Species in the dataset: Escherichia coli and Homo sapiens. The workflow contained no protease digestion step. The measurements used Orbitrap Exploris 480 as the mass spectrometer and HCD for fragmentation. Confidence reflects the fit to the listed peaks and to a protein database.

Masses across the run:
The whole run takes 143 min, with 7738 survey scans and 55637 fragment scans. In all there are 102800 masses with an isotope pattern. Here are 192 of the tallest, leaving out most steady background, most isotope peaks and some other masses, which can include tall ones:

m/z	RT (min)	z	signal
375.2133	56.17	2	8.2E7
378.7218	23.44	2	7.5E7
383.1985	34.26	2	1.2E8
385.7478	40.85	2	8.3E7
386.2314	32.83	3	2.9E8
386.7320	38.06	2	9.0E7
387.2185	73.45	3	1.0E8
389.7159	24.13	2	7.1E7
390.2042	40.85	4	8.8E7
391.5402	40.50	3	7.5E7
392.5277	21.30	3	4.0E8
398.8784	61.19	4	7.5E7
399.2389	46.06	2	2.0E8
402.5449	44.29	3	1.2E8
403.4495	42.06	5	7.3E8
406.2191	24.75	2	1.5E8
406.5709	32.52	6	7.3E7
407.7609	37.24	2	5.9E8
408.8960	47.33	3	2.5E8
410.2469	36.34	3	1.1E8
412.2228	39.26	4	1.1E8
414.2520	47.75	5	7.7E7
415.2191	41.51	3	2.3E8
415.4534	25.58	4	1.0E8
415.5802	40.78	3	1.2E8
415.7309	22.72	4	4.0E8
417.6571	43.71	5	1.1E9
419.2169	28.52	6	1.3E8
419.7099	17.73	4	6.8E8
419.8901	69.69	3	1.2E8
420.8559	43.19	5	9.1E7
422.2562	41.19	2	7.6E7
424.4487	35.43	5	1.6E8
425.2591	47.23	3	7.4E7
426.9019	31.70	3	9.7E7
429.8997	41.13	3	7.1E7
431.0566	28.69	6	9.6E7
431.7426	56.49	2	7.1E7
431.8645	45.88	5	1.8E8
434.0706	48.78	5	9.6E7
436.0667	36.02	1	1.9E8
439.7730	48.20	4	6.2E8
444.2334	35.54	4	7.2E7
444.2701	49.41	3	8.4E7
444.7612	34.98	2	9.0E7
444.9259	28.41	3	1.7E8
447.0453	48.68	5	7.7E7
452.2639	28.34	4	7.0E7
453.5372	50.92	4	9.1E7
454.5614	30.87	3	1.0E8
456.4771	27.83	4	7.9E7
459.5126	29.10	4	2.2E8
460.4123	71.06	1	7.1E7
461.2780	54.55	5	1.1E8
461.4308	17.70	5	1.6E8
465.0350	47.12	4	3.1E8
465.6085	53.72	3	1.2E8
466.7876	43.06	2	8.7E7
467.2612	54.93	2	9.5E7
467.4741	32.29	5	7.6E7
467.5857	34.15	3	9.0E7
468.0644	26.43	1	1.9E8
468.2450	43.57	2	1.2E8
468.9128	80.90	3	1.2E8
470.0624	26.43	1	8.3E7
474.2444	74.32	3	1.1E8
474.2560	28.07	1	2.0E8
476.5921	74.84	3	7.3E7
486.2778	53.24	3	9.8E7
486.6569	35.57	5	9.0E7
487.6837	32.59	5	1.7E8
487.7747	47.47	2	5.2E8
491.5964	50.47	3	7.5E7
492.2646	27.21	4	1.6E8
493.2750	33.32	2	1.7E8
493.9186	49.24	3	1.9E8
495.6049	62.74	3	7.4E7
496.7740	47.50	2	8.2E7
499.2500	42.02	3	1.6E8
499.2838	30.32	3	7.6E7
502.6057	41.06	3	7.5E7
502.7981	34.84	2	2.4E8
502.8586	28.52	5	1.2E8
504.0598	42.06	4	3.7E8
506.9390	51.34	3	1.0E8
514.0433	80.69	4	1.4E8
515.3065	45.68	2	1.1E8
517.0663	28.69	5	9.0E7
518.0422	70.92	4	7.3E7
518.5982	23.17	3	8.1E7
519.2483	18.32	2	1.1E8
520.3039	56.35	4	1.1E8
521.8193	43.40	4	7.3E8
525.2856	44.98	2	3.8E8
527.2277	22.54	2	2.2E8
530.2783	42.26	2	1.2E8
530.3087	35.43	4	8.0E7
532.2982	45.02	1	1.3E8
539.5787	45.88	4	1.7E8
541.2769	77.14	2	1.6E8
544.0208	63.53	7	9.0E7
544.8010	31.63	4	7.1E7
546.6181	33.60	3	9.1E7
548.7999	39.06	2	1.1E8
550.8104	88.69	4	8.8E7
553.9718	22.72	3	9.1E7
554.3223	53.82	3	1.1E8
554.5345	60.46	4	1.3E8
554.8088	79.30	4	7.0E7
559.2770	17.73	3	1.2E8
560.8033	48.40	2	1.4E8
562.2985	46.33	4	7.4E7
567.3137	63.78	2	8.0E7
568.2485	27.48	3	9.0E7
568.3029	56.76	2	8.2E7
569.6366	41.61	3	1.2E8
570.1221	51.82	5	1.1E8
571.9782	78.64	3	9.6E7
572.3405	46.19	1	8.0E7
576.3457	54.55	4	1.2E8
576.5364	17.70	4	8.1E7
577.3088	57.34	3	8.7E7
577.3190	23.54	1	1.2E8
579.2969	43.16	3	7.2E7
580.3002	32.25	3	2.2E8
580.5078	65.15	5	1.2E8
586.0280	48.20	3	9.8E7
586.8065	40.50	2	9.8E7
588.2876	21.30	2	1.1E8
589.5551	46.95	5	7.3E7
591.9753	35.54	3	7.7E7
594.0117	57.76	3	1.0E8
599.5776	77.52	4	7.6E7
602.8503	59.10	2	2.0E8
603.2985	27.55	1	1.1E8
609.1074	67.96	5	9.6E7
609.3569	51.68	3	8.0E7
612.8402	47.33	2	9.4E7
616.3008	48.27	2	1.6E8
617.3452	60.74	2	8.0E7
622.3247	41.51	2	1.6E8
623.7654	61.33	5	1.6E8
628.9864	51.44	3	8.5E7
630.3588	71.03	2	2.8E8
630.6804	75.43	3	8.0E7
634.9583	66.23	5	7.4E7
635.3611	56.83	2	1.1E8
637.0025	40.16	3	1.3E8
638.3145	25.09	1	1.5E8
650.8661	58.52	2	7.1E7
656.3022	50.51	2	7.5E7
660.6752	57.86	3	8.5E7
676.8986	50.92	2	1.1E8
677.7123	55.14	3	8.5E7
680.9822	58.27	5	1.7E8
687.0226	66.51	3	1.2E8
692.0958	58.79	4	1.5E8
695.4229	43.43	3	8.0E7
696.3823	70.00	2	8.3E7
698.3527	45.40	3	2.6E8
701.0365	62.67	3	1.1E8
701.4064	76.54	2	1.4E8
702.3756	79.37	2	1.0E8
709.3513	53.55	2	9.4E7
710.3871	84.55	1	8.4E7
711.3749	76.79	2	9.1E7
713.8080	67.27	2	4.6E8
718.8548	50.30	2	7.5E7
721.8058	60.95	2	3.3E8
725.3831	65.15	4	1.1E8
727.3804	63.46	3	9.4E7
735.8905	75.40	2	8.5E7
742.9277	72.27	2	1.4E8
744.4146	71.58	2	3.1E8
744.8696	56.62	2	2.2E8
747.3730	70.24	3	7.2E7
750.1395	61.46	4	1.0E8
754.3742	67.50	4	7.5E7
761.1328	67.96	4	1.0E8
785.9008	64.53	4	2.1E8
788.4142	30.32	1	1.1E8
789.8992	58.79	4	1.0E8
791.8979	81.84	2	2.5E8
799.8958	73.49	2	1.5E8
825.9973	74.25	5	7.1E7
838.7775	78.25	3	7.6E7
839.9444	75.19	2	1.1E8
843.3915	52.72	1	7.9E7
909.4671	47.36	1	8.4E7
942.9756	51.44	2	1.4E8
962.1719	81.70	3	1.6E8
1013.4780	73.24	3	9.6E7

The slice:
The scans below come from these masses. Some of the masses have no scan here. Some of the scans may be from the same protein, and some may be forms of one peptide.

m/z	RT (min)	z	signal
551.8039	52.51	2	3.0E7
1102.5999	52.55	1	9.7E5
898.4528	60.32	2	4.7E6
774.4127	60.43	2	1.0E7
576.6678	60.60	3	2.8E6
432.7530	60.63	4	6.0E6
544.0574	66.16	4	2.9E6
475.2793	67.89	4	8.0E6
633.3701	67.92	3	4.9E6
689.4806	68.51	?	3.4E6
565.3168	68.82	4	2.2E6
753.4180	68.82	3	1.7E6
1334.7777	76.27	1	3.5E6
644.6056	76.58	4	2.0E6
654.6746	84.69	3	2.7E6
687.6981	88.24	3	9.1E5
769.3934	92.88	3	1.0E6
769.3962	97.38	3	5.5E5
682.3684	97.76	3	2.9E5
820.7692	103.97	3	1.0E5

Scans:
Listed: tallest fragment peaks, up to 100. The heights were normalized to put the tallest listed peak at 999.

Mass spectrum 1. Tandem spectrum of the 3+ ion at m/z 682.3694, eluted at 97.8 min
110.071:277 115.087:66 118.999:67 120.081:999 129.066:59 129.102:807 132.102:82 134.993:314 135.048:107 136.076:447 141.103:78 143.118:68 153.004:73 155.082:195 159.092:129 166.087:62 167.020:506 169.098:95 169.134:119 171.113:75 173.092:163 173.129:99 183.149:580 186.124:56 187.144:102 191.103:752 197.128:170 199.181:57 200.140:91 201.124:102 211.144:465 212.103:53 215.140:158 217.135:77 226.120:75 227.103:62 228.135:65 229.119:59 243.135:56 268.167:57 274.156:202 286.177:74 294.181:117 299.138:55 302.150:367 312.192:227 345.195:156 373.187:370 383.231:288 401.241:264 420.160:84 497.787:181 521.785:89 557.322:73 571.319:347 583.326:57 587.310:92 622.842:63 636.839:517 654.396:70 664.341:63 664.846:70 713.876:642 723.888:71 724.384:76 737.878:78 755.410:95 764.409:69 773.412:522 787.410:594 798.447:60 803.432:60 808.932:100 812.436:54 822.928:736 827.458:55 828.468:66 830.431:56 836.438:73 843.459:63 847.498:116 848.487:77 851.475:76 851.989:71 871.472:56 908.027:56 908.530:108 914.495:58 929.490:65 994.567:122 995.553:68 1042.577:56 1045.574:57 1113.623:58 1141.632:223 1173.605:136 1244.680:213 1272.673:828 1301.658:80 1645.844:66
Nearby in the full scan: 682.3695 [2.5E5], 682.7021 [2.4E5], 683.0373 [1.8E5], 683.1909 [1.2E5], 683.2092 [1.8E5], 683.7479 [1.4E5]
Interpreted peaks: 120.081 (imm. F), 1272.673 (b10+), 191.103 (y2+), 822.928 (b14++), 713.876 (b12++), 787.410 (b13++), 183.149 (internal PL-CO), 773.412 (y8+), 636.839 (b10++), 211.144 (internal PL), 373.187 (internal PGFA), 302.150 (internal PGF), 571.319 (b9++), 383.231 (y4-H2O+), 110.071 (imm. H), 401.241 (y4+), 312.192 (internal PLT), 1141.632 (b9+), 1244.680 (a10+), 155.082 (internal PG), 497.787 (b8++), 197.128 (b2+), 173.092 (y2-H2O+), 215.140 (internal LT), 994.567 (b8+), 169.134 (a2+), 294.181 (internal PLT-H2O), 847.498 (b7+), 187.144 (internal LT-CO), 169.098 (internal AP), 755.410 (y8-H2O+), 141.103 (internal AP-CO), 286.177 (y3-H2O+), 798.447 (internal PRLHFF), 583.326 (internal PGFAPL)
Rank 1: VPFPRLHFFMPGFAPLTA
Assignment confidence: probable

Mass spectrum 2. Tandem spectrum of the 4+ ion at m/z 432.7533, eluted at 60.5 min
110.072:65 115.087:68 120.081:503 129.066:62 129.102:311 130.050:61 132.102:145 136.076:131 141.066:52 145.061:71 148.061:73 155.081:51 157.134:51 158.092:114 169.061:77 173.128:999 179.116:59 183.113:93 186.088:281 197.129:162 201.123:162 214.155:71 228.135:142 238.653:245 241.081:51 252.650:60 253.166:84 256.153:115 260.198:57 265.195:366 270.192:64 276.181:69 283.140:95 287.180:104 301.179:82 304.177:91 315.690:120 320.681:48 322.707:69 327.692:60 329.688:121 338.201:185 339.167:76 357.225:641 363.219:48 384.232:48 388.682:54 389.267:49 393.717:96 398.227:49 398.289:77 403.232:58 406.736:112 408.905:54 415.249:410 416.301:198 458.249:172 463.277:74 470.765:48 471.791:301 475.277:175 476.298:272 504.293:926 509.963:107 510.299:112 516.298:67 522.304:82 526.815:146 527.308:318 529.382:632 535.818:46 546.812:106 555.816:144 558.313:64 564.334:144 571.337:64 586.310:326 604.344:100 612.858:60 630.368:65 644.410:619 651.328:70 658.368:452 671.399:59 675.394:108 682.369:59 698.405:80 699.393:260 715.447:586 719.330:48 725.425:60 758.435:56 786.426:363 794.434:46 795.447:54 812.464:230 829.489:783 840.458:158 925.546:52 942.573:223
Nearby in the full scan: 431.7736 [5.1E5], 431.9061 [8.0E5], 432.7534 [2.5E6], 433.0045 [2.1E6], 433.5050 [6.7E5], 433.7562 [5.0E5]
Interpreted peaks: 173.128 (a2+), 504.293 (b4+), 829.489 (y7+), 357.225 (b3+), 529.382 (y4+), 644.410 (y5+), 715.447 (y6+), 120.081 (imm. F), 658.368 (b6+), 415.249 (y7++), 265.195 (y4++), 786.426 (b7+), 527.308 (y9-NH3++), 471.791 (y8++), 186.088 (internal GQ), 476.298 (a4+), 812.464 (y7-NH3+), 942.573 (y8+), 416.301 (y3+), 458.249 (internal RFPG), 201.123 (b2+), 526.815 (y9-H2O++), 132.102 (y1+), 555.816 (y10-NH3++), 564.334 (y10++), 228.135 (internal LN), 329.688 (b6++), 158.092 (internal GQ-CO), 510.299 (y13+++ isotope), 406.736 (y7-NH3++), 509.963 (y13+++), 604.344 (y11-NH3++), 393.717 (b7++), 283.140 (internal PGQ), 183.113 (b2-H2O+), 304.177 (internal RF), 301.179 (b5++), 398.289 (y3-H2O+), 463.277 (y8-NH3++), 322.707 (y5++), 276.181 (internal RF-CO), 630.368 (a6+), 270.192 (internal LR), 252.650 (b4++), 612.858 (y11++), 179.116 (b3++), 260.198 (y2+), 758.435 (a7+), 408.905 (y11+++), 925.546 (y8-NH3+), 155.081 (internal PG), 320.681 (b6-H2O++), 535.818 (y9++)
Rank 1: SLRFPGQLNADLRKL
Assignment confidence: confident

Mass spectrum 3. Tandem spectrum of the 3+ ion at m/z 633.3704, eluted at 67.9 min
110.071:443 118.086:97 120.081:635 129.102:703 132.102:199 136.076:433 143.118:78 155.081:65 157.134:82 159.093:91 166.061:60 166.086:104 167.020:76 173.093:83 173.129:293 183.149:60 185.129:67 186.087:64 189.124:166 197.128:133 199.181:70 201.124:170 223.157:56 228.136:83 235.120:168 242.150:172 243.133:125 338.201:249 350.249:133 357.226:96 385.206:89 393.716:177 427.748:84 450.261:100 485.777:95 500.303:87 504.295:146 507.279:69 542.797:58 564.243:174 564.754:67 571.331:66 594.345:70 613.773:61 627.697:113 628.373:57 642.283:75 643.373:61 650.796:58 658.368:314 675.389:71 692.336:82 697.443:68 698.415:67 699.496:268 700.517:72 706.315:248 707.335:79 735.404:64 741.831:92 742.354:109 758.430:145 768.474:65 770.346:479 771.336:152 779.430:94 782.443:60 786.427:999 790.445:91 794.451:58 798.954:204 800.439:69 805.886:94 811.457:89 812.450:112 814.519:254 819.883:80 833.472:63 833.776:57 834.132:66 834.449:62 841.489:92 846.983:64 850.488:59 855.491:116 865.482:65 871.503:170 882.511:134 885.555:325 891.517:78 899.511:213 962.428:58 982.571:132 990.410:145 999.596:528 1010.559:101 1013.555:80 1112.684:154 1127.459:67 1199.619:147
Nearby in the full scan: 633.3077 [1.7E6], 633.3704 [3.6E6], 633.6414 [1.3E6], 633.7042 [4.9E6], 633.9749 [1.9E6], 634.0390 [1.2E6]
Against scan 2, the neutral mass is about 170.11 Da heavier. Shared peaks include that scan's b2+, b3+, b4+, b6+, b7+ and b7++. Shifted by that mass, divided by the ion's charge: that scan's y4+ to 699.496 (y6+ here), y4++ to 350.249 (y6++ here), y5+ to 814.519 (y7+ here), y6+ to 885.555 (y8+ here), y7+ to 999.596 (y9+ here).
Interpreted peaks: 786.427 (b7+), 120.081 (imm. F), 999.596 (y9+), 885.555 (y8+), 658.368 (b6+), 173.129 (a2+), 699.496 (y6+), 814.519 (y7+), 899.511 (b8+), 798.954 (b14++), 393.716 (b7++), 242.150 (internal QL), 201.124 (b2+), 189.124 (y2+), 1112.684 (y10+), 1199.619 (b11+), 504.295 (b4+), 758.430 (a7+), 882.511 (b16-NH3++), 350.249 (y6++), 982.571 (y9-NH3+), 855.491 (b15++), 627.697 (precursor-NH3+++), 450.261 (b8++), 118.086 (y1+), 357.226 (b3+), 790.445 (b14-NH3++), 385.206 (b7-NH3++), 500.303 (y9++), 228.136 (internal LN), 157.134 (internal LA-CO), 1013.555 (b9+), 507.279 (b9++), 185.129 (internal LA), 155.081 (internal PG), 846.983 (b15-NH3++), 186.087 (internal GQ), 542.797 (b10++)
Rank 1: SLRFPGQLNADLRKLAV
Assignment confidence: confident

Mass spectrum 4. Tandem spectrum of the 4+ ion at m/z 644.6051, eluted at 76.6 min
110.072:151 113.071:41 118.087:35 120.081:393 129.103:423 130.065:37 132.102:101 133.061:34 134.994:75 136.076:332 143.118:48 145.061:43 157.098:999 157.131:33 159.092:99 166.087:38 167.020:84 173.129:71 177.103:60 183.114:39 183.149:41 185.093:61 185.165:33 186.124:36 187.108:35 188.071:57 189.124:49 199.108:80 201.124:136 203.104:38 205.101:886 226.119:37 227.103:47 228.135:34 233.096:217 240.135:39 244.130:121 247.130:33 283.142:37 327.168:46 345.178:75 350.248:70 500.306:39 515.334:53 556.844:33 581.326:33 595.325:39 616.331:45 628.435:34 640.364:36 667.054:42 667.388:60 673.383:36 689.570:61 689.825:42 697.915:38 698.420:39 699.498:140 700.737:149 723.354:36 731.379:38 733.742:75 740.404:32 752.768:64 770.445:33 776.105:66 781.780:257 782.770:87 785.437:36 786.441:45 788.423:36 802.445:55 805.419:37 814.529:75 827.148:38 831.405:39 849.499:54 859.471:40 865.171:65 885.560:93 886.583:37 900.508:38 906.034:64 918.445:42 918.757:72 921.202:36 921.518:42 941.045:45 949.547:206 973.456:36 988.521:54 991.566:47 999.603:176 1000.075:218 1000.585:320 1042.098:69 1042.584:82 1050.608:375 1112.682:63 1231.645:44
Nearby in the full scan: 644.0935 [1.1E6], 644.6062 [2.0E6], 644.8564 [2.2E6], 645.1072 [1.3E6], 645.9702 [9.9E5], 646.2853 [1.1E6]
Relative to scan 3, this peptide measures about 677.30 Da heavier. The peaks in common include that scan's y2+, y6+, y6++, y7+, y8+, y9+, y9++ and y10+.
Interpreted peaks: 157.098 (internal GV), 205.101 (a2+), 129.103 (internal GV-CO), 120.081 (imm. F), 1050.608 (y19++), 1000.585 (y18++ isotope), 781.780 (y22+++), 1000.075 (y18++), 233.096 (b2+), 949.547 (y17++), 999.603 (y9+), 700.737 (y19+++), 699.498 (y6+), 201.124 (internal VT), 244.130 (internal SGV), 885.560 (y8+), 345.178 (internal SGVT), 814.529 (y7+), 173.129 (internal VT-CO), 350.248 (y6++), 1042.098 (y19-NH3++), 752.768 (y21+++), 906.034 (y16++), 1112.682 (y10+), 185.093 (internal TT-H2O), 667.388 (y18+++ isotope), 849.499 (y15++), 189.124 (y2+), 991.566 (y18-NH3++), 941.045 (y17-NH3++), 145.061 (internal SG), 667.054 (y18+++), 698.420 (y13++ isotope), 500.306 (y9++), 183.114 (internal VT-H2O), 203.104 (internal TT), 697.915 (y13++), 226.119 (internal SGV-H2O), 283.142 (internal PGQ), 723.354 (b14-H2O++), 118.087 (y1+), 228.135 (internal LN), 556.844 (y10++)
Rank 1: TMSGVTTSLRFPGQLNADLRKLAV
Assignment confidence: confident

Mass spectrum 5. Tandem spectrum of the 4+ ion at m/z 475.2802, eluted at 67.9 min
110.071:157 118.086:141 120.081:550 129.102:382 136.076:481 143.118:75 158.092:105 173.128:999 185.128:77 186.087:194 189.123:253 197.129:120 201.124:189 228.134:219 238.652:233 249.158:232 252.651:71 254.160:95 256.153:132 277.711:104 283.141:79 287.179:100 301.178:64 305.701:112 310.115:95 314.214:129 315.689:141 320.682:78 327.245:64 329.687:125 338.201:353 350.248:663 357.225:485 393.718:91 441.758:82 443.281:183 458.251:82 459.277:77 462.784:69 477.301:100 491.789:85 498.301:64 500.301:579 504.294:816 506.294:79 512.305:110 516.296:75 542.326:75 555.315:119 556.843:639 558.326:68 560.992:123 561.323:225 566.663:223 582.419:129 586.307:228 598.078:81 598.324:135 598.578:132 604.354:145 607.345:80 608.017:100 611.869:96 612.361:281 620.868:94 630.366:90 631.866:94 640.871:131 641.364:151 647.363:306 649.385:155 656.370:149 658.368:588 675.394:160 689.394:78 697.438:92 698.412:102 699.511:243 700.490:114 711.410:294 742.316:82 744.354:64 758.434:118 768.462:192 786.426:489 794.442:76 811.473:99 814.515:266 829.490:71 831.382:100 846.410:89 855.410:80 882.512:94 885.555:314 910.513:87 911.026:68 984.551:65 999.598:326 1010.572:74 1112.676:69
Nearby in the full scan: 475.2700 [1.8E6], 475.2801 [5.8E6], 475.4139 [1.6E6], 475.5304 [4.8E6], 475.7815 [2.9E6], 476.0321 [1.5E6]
Same neutral mass as scan 3, in a different charge state and at about the same time. The peaks in common include scan 3's y1+, y2+, y6++, y7+, y8+, y9+, y9++ and y10+.
Interpreted peaks: 173.128 (a2+), 504.294 (b4+), 350.248 (y6++), 556.843 (y10++), 658.368 (b6+), 500.301 (y9++), 120.081 (imm. F), 786.426 (b7+), 357.225 (b3+), 999.598 (y9+), 885.555 (y8+), 612.361 (y11-NH3++), 814.515 (y7+), 189.123 (y2+), 566.663 (y15+++), 228.134 (internal LN), 186.087 (internal GQ), 201.124 (b2+), 443.281 (y8++), 649.385 (y12++), 604.354 (y16+++), 118.086 (y1+), 640.871 (y12-NH3++), 329.687 (b6++), 758.434 (a7+), 158.092 (internal GQ-CO), 611.869 (y11-H2O++), 620.868 (y11++), 393.718 (b7++), 491.789 (y9-NH3++), 458.251 (internal RFPG), 283.141 (internal PGQ), 689.394 (y13-NH3++), 320.682 (b6-H2O++), 185.128 (internal LA), 252.651 (b4++), 1112.676 (y10+), 301.178 (b5++)
Rank 1: SLRFPGQLNADLRKLAV
Assignment confidence: confident

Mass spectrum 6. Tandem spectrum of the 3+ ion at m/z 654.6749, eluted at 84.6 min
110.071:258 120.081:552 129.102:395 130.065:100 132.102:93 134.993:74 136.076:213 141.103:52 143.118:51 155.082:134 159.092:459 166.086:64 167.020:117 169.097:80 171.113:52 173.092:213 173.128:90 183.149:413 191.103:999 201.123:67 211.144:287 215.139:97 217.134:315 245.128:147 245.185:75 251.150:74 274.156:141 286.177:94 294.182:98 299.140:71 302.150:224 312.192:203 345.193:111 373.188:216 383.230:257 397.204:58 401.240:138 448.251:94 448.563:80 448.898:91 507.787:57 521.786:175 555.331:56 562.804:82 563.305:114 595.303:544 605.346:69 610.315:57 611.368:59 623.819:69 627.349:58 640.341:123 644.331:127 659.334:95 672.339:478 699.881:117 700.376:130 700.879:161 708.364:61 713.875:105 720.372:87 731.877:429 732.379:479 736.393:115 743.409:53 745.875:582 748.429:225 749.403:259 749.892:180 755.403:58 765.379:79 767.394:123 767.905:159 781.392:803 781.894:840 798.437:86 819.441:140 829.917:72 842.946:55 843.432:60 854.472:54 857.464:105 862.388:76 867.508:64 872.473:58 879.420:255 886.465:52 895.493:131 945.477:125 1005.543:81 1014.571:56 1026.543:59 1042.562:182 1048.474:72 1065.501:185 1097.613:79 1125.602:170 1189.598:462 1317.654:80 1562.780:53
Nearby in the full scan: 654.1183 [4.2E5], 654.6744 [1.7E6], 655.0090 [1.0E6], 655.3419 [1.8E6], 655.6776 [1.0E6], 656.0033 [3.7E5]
Against scan 1, this peptide measures about 83.08 Da lighter. Shared peaks include that scan's y2+ and y4+. Moved by the same mass, divided by the ion's charge: that scan's b10+ to 1189.598 (b9+ here), b10++ to 595.303 (b9++ here), b12++ to 672.339 (b11++ here), b13++ to 745.875 (b12++ here), b14++ to 781.392 (b13++ here).
Interpreted peaks: 191.103 (y2+), 781.894 (b13++ isotope), 781.392 (b13++), 745.875 (b12++), 120.081 (imm. F), 595.303 (b9++), 672.339 (b11++), 1189.598 (b9+), 217.134 (a2+), 110.071 (imm. H), 383.230 (y4-H2O+), 748.429 (b6+), 302.150 (internal PGF), 373.188 (internal PGFA), 173.092 (y2-H2O+), 312.192 (internal PLT), 1042.562 (b8+), 521.786 (b8++), 1125.602 (b9-CH4SO+), 245.128 (b2+), 401.240 (y4+), 895.493 (b7+), 294.182 (internal PLT-H2O), 286.177 (y3-H2O+), 448.251 (b7++), 798.437 (internal PRLHFF), 829.917 (b14++), 611.368 (b5+), 755.403 (y8-H2O+), 1014.571 (a8+), 886.465 (b15++)
Rank 1: PFPRLHFFM(+15.99)PGFAPLTA
Assignment confidence: confident

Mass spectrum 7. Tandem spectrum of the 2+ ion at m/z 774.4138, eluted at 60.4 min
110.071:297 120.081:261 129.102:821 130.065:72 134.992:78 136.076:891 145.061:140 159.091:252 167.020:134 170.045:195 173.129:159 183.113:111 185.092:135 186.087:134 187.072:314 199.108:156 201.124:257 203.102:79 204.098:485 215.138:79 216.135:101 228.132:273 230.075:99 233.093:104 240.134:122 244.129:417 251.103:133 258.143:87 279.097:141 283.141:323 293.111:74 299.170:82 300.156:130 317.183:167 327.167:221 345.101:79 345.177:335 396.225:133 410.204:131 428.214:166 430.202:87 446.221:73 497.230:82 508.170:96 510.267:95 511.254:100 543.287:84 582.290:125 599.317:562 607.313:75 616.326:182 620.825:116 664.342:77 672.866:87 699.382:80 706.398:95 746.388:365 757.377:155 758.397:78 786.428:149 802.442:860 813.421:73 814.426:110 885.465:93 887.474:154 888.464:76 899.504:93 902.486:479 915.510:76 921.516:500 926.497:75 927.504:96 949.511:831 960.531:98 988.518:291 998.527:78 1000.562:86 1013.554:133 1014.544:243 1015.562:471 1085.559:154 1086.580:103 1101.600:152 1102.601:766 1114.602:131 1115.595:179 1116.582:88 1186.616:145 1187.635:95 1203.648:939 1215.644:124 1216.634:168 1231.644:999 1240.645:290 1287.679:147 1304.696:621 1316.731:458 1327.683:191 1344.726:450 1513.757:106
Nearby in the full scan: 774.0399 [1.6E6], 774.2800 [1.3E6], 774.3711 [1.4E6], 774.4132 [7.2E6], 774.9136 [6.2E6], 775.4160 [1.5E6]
Interpreted peaks: 1231.644 (b12+), 1203.648 (y11+), 802.442 (b8+), 949.511 (b9+), 1102.601 (y10+), 1304.696 (y12+), 599.317 (y6+), 921.516 (a9+), 204.098 (y2+), 902.486 (y8+), 1015.562 (y9+), 1316.731 (a13+), 1344.726 (b13+), 244.129 (b3+), 746.388 (y7+), 345.177 (b4+), 283.141 (internal PGQ), 187.072 (y2-NH3+), 228.132 (internal LN), 120.081 (imm. F), 201.124 (internal VT), 327.167 (b4-H2O+), 616.326 (b12++), 317.183 (y3+), 428.214 (b5-H2O+), 173.129 (internal VT-CO), 1287.679 (y12-NH3+), 1186.616 (y11-NH3+), 145.061 (b2+), 185.092 (internal TT-H2O), 186.087 (y2-H2O+), 396.225 (internal PGQL), 300.156 (y3-NH3+), 582.290 (y6-NH3+), 240.134 (internal GVT-H2O), 183.113 (internal VT-H2O), 216.135 (a3+), 510.267 (internal PGQLN), 885.465 (y8-NH3+), 258.143 (internal GVT), 672.866 (b13++), 543.287 (b11-H2O++), 299.170 (y3-H2O+), 203.102 (internal TT), 446.221 (b5+)
Rank 1: SGVTTSLRFPGQLNA
Assignment confidence: confident
Probably co-isolated: YDNDVTVWSPQGRIHQIEY/3 at m/z 774.04, with 279.097 (b2+), 508.170 (b4+), 1240.645 (y10+), 1327.683 (y11+), 1513.757 (y12+)

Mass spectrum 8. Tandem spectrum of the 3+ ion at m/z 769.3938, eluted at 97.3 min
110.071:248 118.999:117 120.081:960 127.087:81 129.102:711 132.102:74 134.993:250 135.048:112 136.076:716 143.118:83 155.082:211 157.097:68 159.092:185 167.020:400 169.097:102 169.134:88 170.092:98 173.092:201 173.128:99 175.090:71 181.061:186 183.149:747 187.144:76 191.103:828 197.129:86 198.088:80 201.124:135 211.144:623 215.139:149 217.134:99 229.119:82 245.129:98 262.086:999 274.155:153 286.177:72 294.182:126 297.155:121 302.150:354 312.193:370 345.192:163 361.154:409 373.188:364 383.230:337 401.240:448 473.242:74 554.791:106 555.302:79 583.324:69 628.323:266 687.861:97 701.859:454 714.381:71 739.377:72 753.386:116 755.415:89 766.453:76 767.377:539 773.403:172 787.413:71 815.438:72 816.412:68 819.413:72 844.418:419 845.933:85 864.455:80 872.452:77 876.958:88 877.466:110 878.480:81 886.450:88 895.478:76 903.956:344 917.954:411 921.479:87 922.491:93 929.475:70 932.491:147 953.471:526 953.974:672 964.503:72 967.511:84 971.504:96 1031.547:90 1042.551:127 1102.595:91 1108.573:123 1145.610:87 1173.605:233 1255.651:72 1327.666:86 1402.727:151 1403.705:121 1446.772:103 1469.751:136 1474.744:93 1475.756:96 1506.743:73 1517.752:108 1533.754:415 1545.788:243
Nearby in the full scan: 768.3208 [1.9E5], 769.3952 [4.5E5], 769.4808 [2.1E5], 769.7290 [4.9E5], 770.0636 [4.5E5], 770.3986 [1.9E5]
Compared with scan 6, this peptide measures about 344.16 Da heavier. The peaks in common include that scan's y2+ and y4+. Moved by the same mass, divided by the ion's charge: scan 6's b9+ to 1533.754 (b12+ here), b9++ to 767.377 (b12++ here), b11++ to 844.418 (b14++ here), b12++ to 917.954 (b15++ here), b13++ to 953.471 (b16++ here).
Interpreted peaks: 262.086 (b2+), 120.081 (imm. F), 191.103 (y2+), 183.149 (internal PL-CO), 953.974 (b16++ isotope), 211.144 (internal PL), 767.377 (b12++), 953.471 (b16++), 701.859 (b11++), 401.240 (y4+), 844.418 (b14++), 1533.754 (b12+), 917.954 (b15++), 361.154 (b3+), 312.193 (internal PLT), 373.188 (internal PGFA), 302.150 (internal PGF), 383.230 (y4-H2O+), 628.323 (b10++), 110.071 (imm. H), 155.082 (internal PG), 173.092 (y2-H2O+), 215.139 (internal LT), 1469.751 (b12-CH4SO+), 294.182 (internal PLT-H2O), 1108.573 (b9+), 297.155 (b3-CH4SO+), 554.791 (b9++), 169.097 (internal AP), 217.134 (internal PF-CO), 245.129 (internal PF), 755.415 (y8-H2O+), 169.134 (internal VP-CO), 886.450 (y9-H2O+), 197.129 (internal VP), 127.087 (internal PG-CO), 198.088 (b2-CH4SO+), 187.144 (internal LT-CO), 964.503 (y17-H2O++), 1255.651 (b10+), 286.177 (y3-H2O+), 583.324 (internal PGFAPL)
Rank 1: NM(+15.99)VPFPRLHFFMPGFAPLTA
Assignment confidence: confident

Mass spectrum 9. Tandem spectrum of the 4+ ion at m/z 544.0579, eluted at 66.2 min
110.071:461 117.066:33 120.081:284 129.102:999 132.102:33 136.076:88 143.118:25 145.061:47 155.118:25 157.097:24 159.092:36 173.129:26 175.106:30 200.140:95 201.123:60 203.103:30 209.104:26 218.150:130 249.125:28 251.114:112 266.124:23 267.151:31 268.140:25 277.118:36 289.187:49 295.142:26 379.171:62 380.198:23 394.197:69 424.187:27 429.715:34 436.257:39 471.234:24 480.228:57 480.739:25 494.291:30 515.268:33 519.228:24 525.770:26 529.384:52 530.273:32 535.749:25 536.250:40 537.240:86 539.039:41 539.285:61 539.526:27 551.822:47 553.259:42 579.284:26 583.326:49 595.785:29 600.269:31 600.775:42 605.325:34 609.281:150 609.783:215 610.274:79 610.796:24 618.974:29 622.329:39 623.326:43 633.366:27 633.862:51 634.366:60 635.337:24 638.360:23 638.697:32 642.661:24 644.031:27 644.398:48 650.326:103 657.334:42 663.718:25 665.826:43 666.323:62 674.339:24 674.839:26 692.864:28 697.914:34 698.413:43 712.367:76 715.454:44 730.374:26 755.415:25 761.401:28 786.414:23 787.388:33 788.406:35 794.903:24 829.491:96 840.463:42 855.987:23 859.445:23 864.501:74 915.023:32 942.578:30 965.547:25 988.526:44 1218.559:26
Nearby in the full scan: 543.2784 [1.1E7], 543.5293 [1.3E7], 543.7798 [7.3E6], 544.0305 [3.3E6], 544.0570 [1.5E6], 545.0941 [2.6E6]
Relative to scan 2, this peptide measures about 445.22 Da heavier. Recurring here: scan 2's y1+, y4+, y6+, y7+ and y8+.
Interpreted peaks: 120.081 (imm. F), 829.491 (y7+), 200.140 (y3-NH3++), 864.501 (y15++), 529.384 (y4+), 145.061 (b2+), 715.454 (y6+), 698.413 (y6-NH3+), 515.268 (b10-NH3++), 132.102 (y1+), 117.066 (a2+), 915.023 (y16++), 942.578 (y8+), 644.031 (y17+++), 965.547 (y17++), 855.987 (y15-NH3++)
Rank 1: SGVTTSLRFPGQLNADLRKL
Assignment confidence: confident

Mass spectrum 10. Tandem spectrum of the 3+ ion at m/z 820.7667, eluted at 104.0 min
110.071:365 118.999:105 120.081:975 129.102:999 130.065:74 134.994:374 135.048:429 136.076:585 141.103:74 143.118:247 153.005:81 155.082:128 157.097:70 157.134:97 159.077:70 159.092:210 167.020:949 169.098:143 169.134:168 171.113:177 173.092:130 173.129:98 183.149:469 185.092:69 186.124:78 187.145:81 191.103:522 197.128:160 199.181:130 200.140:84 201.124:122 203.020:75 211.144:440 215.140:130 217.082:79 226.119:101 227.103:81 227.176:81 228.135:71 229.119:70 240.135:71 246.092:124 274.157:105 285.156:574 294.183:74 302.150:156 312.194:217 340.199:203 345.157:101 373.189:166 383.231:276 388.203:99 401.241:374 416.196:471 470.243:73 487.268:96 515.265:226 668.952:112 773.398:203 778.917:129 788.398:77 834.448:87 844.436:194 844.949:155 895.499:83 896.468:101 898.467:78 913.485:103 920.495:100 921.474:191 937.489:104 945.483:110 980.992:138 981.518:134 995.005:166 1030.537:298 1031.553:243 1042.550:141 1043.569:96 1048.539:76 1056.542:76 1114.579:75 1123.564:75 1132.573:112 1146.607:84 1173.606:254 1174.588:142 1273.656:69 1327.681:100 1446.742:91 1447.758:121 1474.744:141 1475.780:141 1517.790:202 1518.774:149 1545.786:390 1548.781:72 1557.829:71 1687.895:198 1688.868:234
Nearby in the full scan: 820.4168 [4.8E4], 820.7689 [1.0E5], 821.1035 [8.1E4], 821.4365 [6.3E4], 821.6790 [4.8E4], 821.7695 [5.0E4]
Against scan 1, this peptide measures about 415.19 Da heavier. Shared peaks include scan 1's y2+ and y4+. Moved by the same mass, divided by the ion's charge: scan 1's b9++ to 778.917 (b13++ here), b10++ to 844.436 (b14++ here), b12++ to 921.474 (b16++ here), b13++ to 995.005 (b17++ here).
Interpreted peaks: 120.081 (imm. F), 285.156 (b3+), 191.103 (y2+), 416.196 (b4+), 401.241 (y4+), 110.071 (imm. H), 383.231 (y4-H2O+), 143.118 (a2+), 515.265 (b5+), 312.194 (internal PLT), 844.436 (b14++), 921.474 (b16++), 171.113 (b2+), 373.189 (internal PGFA), 995.005 (b17++), 302.150 (internal PGF), 173.092 (y2-H2O+), 778.917 (b13++), 345.157 (internal VNM), 388.203 (a4+), 487.268 (a5+), 294.183 (internal PLT-H2O), 470.243 (internal PGFAP)
Rank 1: AVNMVPFPRLHFFMPGFAPLTA
Assignment confidence: probable

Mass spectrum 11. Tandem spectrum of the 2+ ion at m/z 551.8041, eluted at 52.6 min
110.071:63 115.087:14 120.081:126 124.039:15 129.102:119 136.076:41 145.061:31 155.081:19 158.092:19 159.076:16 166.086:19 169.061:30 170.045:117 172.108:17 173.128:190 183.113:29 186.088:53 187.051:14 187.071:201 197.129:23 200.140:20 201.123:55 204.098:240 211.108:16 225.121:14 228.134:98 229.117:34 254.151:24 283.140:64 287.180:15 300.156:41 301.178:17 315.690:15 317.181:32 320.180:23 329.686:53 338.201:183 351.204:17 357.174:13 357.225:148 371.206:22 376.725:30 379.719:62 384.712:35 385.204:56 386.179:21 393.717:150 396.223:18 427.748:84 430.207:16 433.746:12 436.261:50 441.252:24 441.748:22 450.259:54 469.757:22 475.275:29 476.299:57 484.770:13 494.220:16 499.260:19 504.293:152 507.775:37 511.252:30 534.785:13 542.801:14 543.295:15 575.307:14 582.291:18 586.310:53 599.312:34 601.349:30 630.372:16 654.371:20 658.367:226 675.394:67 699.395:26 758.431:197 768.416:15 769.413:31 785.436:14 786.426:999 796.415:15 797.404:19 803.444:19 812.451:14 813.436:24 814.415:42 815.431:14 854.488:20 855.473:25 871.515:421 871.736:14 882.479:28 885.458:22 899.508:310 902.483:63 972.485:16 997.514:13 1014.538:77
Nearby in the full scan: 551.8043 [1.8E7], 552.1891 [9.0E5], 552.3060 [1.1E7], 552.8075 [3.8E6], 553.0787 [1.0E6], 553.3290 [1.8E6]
Relative to scan 7, this peptide measures about 445.22 Da lighter. Recurring here: that scan's y2+, y3+, y6+ and y8+. Shifted by that mass, divided by the ion's charge: that scan's b8+ to 357.225 (b3+ here), b9+ to 504.293 (b4+ here), b12+ to 786.426 (b7+ here), b12++ to 393.717 (b7++ here), b13+ to 899.508 (b8+ here).
Interpreted peaks: 786.426 (b7+), 871.515 (a8+), 899.508 (b8+), 204.098 (y2+), 658.367 (b6+), 187.071 (y2-NH3+), 758.431 (a7+), 173.128 (a2+), 504.293 (b4+), 393.717 (b7++), 357.225 (b3+), 120.081 (imm. F), 228.134 (internal LN), 283.140 (internal PGQ), 902.483 (y8+), 476.299 (a4+), 385.204 (b7-NH3++), 201.123 (b2+), 450.259 (b8++), 329.686 (b6++), 186.088 (y2-H2O+), 300.156 (y3-NH3+), 384.712 (b7-H2O++), 599.312 (y6+), 317.181 (y3+), 601.349 (b5+), 183.113 (b2-H2O+), 882.479 (b8-NH3+), 441.252 (b8-H2O++), 885.458 (y8-NH3+), 441.748 (b8-NH3++), 200.140 (internal LN-CO), 155.081 (internal PG), 582.291 (y6-NH3+), 396.223 (internal PGQL), 301.178 (b5++), 630.372 (a6+), 430.207 (internal FPGQ), 543.295 (precursor-NH3++), 768.416 (b7-H2O+), 542.801 (precursor-H2O++)
Rank 1: SLRFPGQLNA
Assignment confidence: confident

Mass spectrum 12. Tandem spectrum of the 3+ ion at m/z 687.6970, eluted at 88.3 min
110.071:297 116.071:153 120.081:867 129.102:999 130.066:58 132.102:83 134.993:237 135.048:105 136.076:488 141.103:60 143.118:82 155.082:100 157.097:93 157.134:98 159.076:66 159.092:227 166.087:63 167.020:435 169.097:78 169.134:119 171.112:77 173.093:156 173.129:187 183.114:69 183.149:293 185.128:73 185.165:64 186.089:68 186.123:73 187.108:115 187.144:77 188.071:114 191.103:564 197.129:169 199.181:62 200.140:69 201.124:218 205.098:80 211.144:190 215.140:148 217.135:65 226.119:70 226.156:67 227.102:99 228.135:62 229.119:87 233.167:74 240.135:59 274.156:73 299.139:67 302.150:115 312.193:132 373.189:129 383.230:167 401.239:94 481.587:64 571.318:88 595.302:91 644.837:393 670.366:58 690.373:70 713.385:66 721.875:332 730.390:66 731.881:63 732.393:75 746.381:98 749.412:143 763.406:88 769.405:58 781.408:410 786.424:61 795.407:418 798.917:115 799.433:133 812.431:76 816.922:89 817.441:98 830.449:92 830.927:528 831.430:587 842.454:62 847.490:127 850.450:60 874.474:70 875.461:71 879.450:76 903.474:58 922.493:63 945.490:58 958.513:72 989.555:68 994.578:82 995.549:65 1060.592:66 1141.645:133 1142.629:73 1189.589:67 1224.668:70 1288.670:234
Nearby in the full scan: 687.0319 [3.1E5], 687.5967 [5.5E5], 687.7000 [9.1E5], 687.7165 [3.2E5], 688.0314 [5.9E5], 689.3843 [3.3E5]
Against scan 1, this peptide measures about 15.98 Da heavier. The peaks in common include that scan's b2+, b7+, b9++, y2+ and y4+. Shifted by that mass, divided by the ion's charge: that scan's b10+ to 1288.670, b10++ to 644.837, b12++ to 721.875, b13++ to 795.407, b14++ to 830.927.
Interpreted peaks: 120.081 (imm. F), 831.430 (b14++ isotope), 191.103 (y2+), 830.927 (b14++), 795.407 (b13++), 644.837 (b10++), 721.875 (b12++), 110.071 (imm. H), 1288.670 (b10+), 197.129 (b2+), 383.230 (y4-H2O+), 173.093 (y2-H2O+), 312.193 (internal PLT), 373.189 (internal PGFA), 847.490 (b7+), 169.134 (a2+), 302.150 (internal PGF), 401.239 (y4+), 571.318 (b9++), 879.450 (b15++), 1224.668 (b10-CH4SO+), 850.450 (y15-H2O++)
Rank 1: VPFPRLHFFM(+15.99)PGFAPLTA
Assignment confidence: confident

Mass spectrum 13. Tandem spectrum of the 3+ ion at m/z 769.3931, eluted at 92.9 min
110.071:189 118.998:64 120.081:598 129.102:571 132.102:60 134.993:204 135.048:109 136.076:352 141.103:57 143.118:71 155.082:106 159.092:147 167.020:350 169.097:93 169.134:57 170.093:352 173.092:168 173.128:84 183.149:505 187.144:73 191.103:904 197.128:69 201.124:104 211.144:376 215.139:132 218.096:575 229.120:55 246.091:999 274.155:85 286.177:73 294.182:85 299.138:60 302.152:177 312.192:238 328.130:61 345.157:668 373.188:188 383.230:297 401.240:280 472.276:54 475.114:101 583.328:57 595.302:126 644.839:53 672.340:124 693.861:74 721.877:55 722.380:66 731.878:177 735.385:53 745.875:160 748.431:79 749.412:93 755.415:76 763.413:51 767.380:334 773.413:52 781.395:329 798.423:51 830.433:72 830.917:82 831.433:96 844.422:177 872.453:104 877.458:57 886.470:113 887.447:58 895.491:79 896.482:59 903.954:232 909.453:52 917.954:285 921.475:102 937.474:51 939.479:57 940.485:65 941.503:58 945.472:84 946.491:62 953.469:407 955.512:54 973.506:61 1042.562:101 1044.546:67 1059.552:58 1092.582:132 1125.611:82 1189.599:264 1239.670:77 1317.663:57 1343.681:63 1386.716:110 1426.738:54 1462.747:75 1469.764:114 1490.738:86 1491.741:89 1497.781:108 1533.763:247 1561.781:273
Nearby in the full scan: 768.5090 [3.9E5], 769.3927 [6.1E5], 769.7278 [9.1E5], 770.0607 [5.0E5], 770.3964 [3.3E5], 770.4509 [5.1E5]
Same precursor as scan 8, but 4 min earlier. A modification may sit on another residue here, which would move the fragments between the two sites. Shared peaks include scan 8's b12+, b12++, b14++, b15++, b16++, y2+ and y4+.
Interpreted peaks: 246.091 (b2+), 191.103 (y2+), 345.157 (b3+), 120.081 (imm. F), 218.096 (a2+), 183.149 (internal PL-CO), 953.469 (b16++), 211.144 (internal PL), 767.380 (b12++), 383.230 (y4-H2O+), 917.954 (b15++), 401.240 (y4+), 1533.763 (b12+), 312.192 (internal PLT), 110.071 (imm. H), 373.188 (internal PGFA), 302.152 (internal PGF), 844.422 (b14++), 173.092 (y2-H2O+), 1092.582 (b9+), 215.139 (internal LT), 1386.716 (b11+), 155.082 (internal PG), 169.097 (internal AP), 294.182 (internal PLT-H2O), 748.431 (internal PFPRLH), 755.415 (y8-H2O+), 693.861 (b11++), 286.177 (y3-H2O+), 187.144 (internal LT-CO), 197.128 (internal VP), 328.130 (b3-NH3+), 583.328 (internal PGFAPL), 141.103 (internal AP-CO), 169.134 (internal VP-CO), 472.276 (y5+), 955.512 (b8+), 773.413 (y8+)
Rank 1: NMVPFPRLHFFM(+15.99)PGFAPLTA
Assignment confidence: confident

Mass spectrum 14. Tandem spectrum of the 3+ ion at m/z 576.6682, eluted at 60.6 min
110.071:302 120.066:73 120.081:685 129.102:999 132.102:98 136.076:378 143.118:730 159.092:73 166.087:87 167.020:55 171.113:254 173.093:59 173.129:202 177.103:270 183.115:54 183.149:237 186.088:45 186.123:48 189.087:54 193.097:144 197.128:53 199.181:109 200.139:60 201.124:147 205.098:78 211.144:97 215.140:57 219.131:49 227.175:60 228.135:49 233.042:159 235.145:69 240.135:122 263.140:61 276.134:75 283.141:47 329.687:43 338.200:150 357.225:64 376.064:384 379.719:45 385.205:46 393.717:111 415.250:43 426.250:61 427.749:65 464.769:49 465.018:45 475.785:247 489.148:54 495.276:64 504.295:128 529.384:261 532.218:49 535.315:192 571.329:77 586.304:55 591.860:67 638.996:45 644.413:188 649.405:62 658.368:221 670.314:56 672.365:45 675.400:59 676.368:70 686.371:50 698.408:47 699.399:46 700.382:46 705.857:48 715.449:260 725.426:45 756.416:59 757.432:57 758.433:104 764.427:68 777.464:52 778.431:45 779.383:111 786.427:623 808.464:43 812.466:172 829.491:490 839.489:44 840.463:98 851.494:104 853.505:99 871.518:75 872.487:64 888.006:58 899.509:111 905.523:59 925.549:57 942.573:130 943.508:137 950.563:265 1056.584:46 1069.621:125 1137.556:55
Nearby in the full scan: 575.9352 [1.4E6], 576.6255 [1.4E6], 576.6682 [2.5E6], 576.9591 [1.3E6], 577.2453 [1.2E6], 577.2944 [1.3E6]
Same neutral mass as scan 2, at another charge and at about the same time. Recurring here: that scan's b7++, y1+, y4+, y5+, y6+, y7+, y7++ and y8+.
Interpreted peaks: 120.081 (imm. F), 786.427 (b7+), 829.491 (y7+), 529.384 (y4+), 715.449 (y6+), 658.368 (b6+), 173.129 (a2+), 644.413 (y5+), 812.466 (y7-NH3+), 201.124 (b2+), 942.573 (y8+), 504.295 (b4+), 393.717 (b7++), 899.509 (b8+), 758.433 (a7+), 132.102 (y1+), 871.518 (a8+), 357.225 (b3+), 200.139 (y3-NH3++), 925.549 (y8-NH3+), 183.115 (b2-H2O+), 283.141 (internal PGQ), 385.205 (b7-NH3++), 415.250 (y7++), 329.687 (b6++)
Rank 1: SLRFPGQLNADLRKL
Assignment confidence: confident

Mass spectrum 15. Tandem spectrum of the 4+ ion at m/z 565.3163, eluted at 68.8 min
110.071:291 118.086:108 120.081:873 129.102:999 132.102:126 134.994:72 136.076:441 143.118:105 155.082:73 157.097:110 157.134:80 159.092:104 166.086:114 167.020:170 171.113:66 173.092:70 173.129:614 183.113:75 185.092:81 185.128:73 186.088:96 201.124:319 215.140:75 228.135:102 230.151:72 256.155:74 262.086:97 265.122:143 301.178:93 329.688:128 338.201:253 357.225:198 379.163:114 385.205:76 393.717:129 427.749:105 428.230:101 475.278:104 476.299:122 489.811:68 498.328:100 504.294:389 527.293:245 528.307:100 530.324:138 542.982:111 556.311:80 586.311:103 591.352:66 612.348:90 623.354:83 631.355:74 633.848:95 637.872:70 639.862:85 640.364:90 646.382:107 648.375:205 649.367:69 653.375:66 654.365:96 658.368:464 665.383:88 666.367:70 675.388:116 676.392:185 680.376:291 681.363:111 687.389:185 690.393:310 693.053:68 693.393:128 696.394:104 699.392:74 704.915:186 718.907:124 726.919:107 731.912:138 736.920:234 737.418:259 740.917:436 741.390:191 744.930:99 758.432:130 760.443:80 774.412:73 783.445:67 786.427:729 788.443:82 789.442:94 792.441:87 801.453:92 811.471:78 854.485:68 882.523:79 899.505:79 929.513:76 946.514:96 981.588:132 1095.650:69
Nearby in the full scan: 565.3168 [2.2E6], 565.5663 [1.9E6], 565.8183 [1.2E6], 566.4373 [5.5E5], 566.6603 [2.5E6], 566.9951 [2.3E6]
Compared with scan 5, this peptide measures about 360.14 Da heavier. The peaks in common include scan 5's b3+, b4+, b5++, b6+, b6++, b7+, b7++ and y1+. Shifted by that mass, divided by the ion's charge: scan 5's y6++ to 530.324 (y9++ here), y8++ to 623.354 (y11++ here), y9++ to 680.376 (y12++ here), y10++ to 736.920 (y13++ here).
Interpreted peaks: 120.081 (imm. F), 786.427 (b7+), 173.129 (a2+), 658.368 (b6+), 504.294 (b4+), 201.124 (b2+), 680.376 (y12++), 737.418 (y13++ isotope), 736.920 (y13++), 648.375 (y12-CH4SO++), 357.225 (b3+), 704.915 (y13-CH4SO++), 265.122 (y2+), 530.324 (y9++), 758.432 (a7+), 393.717 (b7++), 329.688 (b6++), 476.299 (a4+), 379.163 (y3+), 118.086 (y1+), 301.178 (b5++), 640.364 (b6-H2O+), 665.383 (b18+++), 792.441 (y14-NH3++), 623.354 (y11++), 899.505 (b8+), 385.205 (b7-NH3++), 183.113 (b2-H2O+), 591.352 (y11-CH4SO++)
Rank 1: SLRFPGQLNADLRKLAVNM(+15.99)V
Assignment confidence: confident

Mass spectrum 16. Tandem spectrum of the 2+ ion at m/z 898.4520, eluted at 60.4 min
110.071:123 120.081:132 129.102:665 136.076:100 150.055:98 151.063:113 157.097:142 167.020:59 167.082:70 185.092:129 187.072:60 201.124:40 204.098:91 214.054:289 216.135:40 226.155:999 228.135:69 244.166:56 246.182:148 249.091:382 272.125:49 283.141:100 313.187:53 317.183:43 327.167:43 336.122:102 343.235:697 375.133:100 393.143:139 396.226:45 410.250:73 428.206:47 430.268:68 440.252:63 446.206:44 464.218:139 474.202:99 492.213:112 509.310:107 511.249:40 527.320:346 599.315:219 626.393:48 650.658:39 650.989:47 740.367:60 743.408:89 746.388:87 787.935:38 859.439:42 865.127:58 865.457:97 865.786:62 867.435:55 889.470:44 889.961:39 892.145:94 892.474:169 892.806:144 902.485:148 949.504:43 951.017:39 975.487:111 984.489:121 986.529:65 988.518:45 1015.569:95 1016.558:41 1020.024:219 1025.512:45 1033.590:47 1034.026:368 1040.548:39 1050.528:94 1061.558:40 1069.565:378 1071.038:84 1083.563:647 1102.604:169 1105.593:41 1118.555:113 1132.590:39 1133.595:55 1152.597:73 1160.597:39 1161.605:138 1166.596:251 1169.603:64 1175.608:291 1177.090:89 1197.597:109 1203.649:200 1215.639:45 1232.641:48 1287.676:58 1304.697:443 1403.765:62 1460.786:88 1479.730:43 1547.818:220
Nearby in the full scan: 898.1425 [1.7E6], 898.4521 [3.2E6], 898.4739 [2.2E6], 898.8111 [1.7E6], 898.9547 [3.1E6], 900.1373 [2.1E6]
Against scan 7, this peptide measures about 248.08 Da heavier. Shared peaks include that scan's y3+, y6+, y7+, y8+, y9+, y10+, y11+ and y12+. Moved by the same mass: that scan's b2+ to 393.143 (b4+ here), b3+ to 492.213 (b5+ here), b8+ to 1050.528 (b10+ here), b9+ to 1197.597 (b11+ here), b12+ to 1479.730 (b14+ here).
Interpreted peaks: 1304.697 (y12+), 249.091 (b2+), 1547.818 (y15+), 599.315 (y6+), 1203.649 (y11+), 1102.604 (y10+), 902.485 (y8+), 393.143 (b4+), 464.218 (a5+), 120.081 (imm. F), 185.092 (b2-CH4SO+), 492.213 (b5+), 1197.597 (b11+), 336.122 (b3+), 283.141 (internal PGQ), 375.133 (b4-H2O+), 474.202 (b5-H2O+), 1015.569 (y9+), 1050.528 (b10+), 204.098 (y2+), 1460.786 (y14+), 746.388 (y7+), 986.529 (b10-CH4SO+), 1169.603 (a11+), 1403.765 (y13+), 740.367 (b14++), 187.072 (y2-NH3+), 1287.676 (y12-NH3+), 1133.595 (b11-CH4SO+), 272.125 (b3-CH4SO+), 396.226 (internal PGQL), 1479.730 (b14+), 317.183 (y3+)
Rank 1: TM(+15.99)SGVTTSLRFPGQLNA
Assignment confidence: confident

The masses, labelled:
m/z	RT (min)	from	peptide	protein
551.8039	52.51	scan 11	SLRFPGQLNA	TUBB3 (or a close relative)
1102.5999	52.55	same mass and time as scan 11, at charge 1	SLRFPGQLNA	TUBB3 (or a close relative)
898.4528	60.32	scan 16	TM(+15.99)SGVTTSLRFPGQLNA	TUBB3 (or a close relative)
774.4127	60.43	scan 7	SGVTTSLRFPGQLNA	TUBB3 (or a close relative)
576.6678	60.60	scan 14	SLRFPGQLNADLRKL	TUBB3 (or a close relative)
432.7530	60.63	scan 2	SLRFPGQLNADLRKL	TUBB3 (or a close relative)
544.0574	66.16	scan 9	SGVTTSLRFPGQLNADLRKL	TUBB3 (or a close relative)
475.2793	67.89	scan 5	SLRFPGQLNADLRKLAV	TUBB3 (or a close relative)
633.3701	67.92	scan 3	SLRFPGQLNADLRKLAV	TUBB3 (or a close relative)
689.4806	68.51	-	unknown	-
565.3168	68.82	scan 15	SLRFPGQLNADLRKLAVNM(+15.99)V	TUBB3 (or a close relative)
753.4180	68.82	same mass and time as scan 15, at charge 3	SLRFPGQLNADLRKLAVNM(+15.99)V	TUBB3 (or a close relative)
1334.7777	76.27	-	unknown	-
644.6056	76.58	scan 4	TMSGVTTSLRFPGQLNADLRKLAV	TUBB3 (or a close relative)
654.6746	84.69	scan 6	PFPRLHFFM(+15.99)PGFAPLTA	TUBB3 (or a close relative)
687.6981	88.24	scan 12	VPFPRLHFFM(+15.99)PGFAPLTA	TUBB3 (or a close relative)
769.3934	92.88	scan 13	NMVPFPRLHFFM(+15.99)PGFAPLTA	TUBB3 (or a close relative)
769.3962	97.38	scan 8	NM(+15.99)VPFPRLHFFMPGFAPLTA	TUBB3 (or a close relative)
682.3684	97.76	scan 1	VPFPRLHFFMPGFAPLTA	TUBB3 (or a close relative)
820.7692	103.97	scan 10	AVNMVPFPRLHFFMPGFAPLTA	TUBB3 (or a close relative)

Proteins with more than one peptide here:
- Scans 1, 2, 3, 4, 5, 6, 7, 8, 9, 10, 11, 12, 13, 14, 15 and 16: 12 peptides of Tubulin beta-3 chain (TUBB3, Q13509). These scans cover residues 232-275 of its 450 residues. Each could also come from a close relative.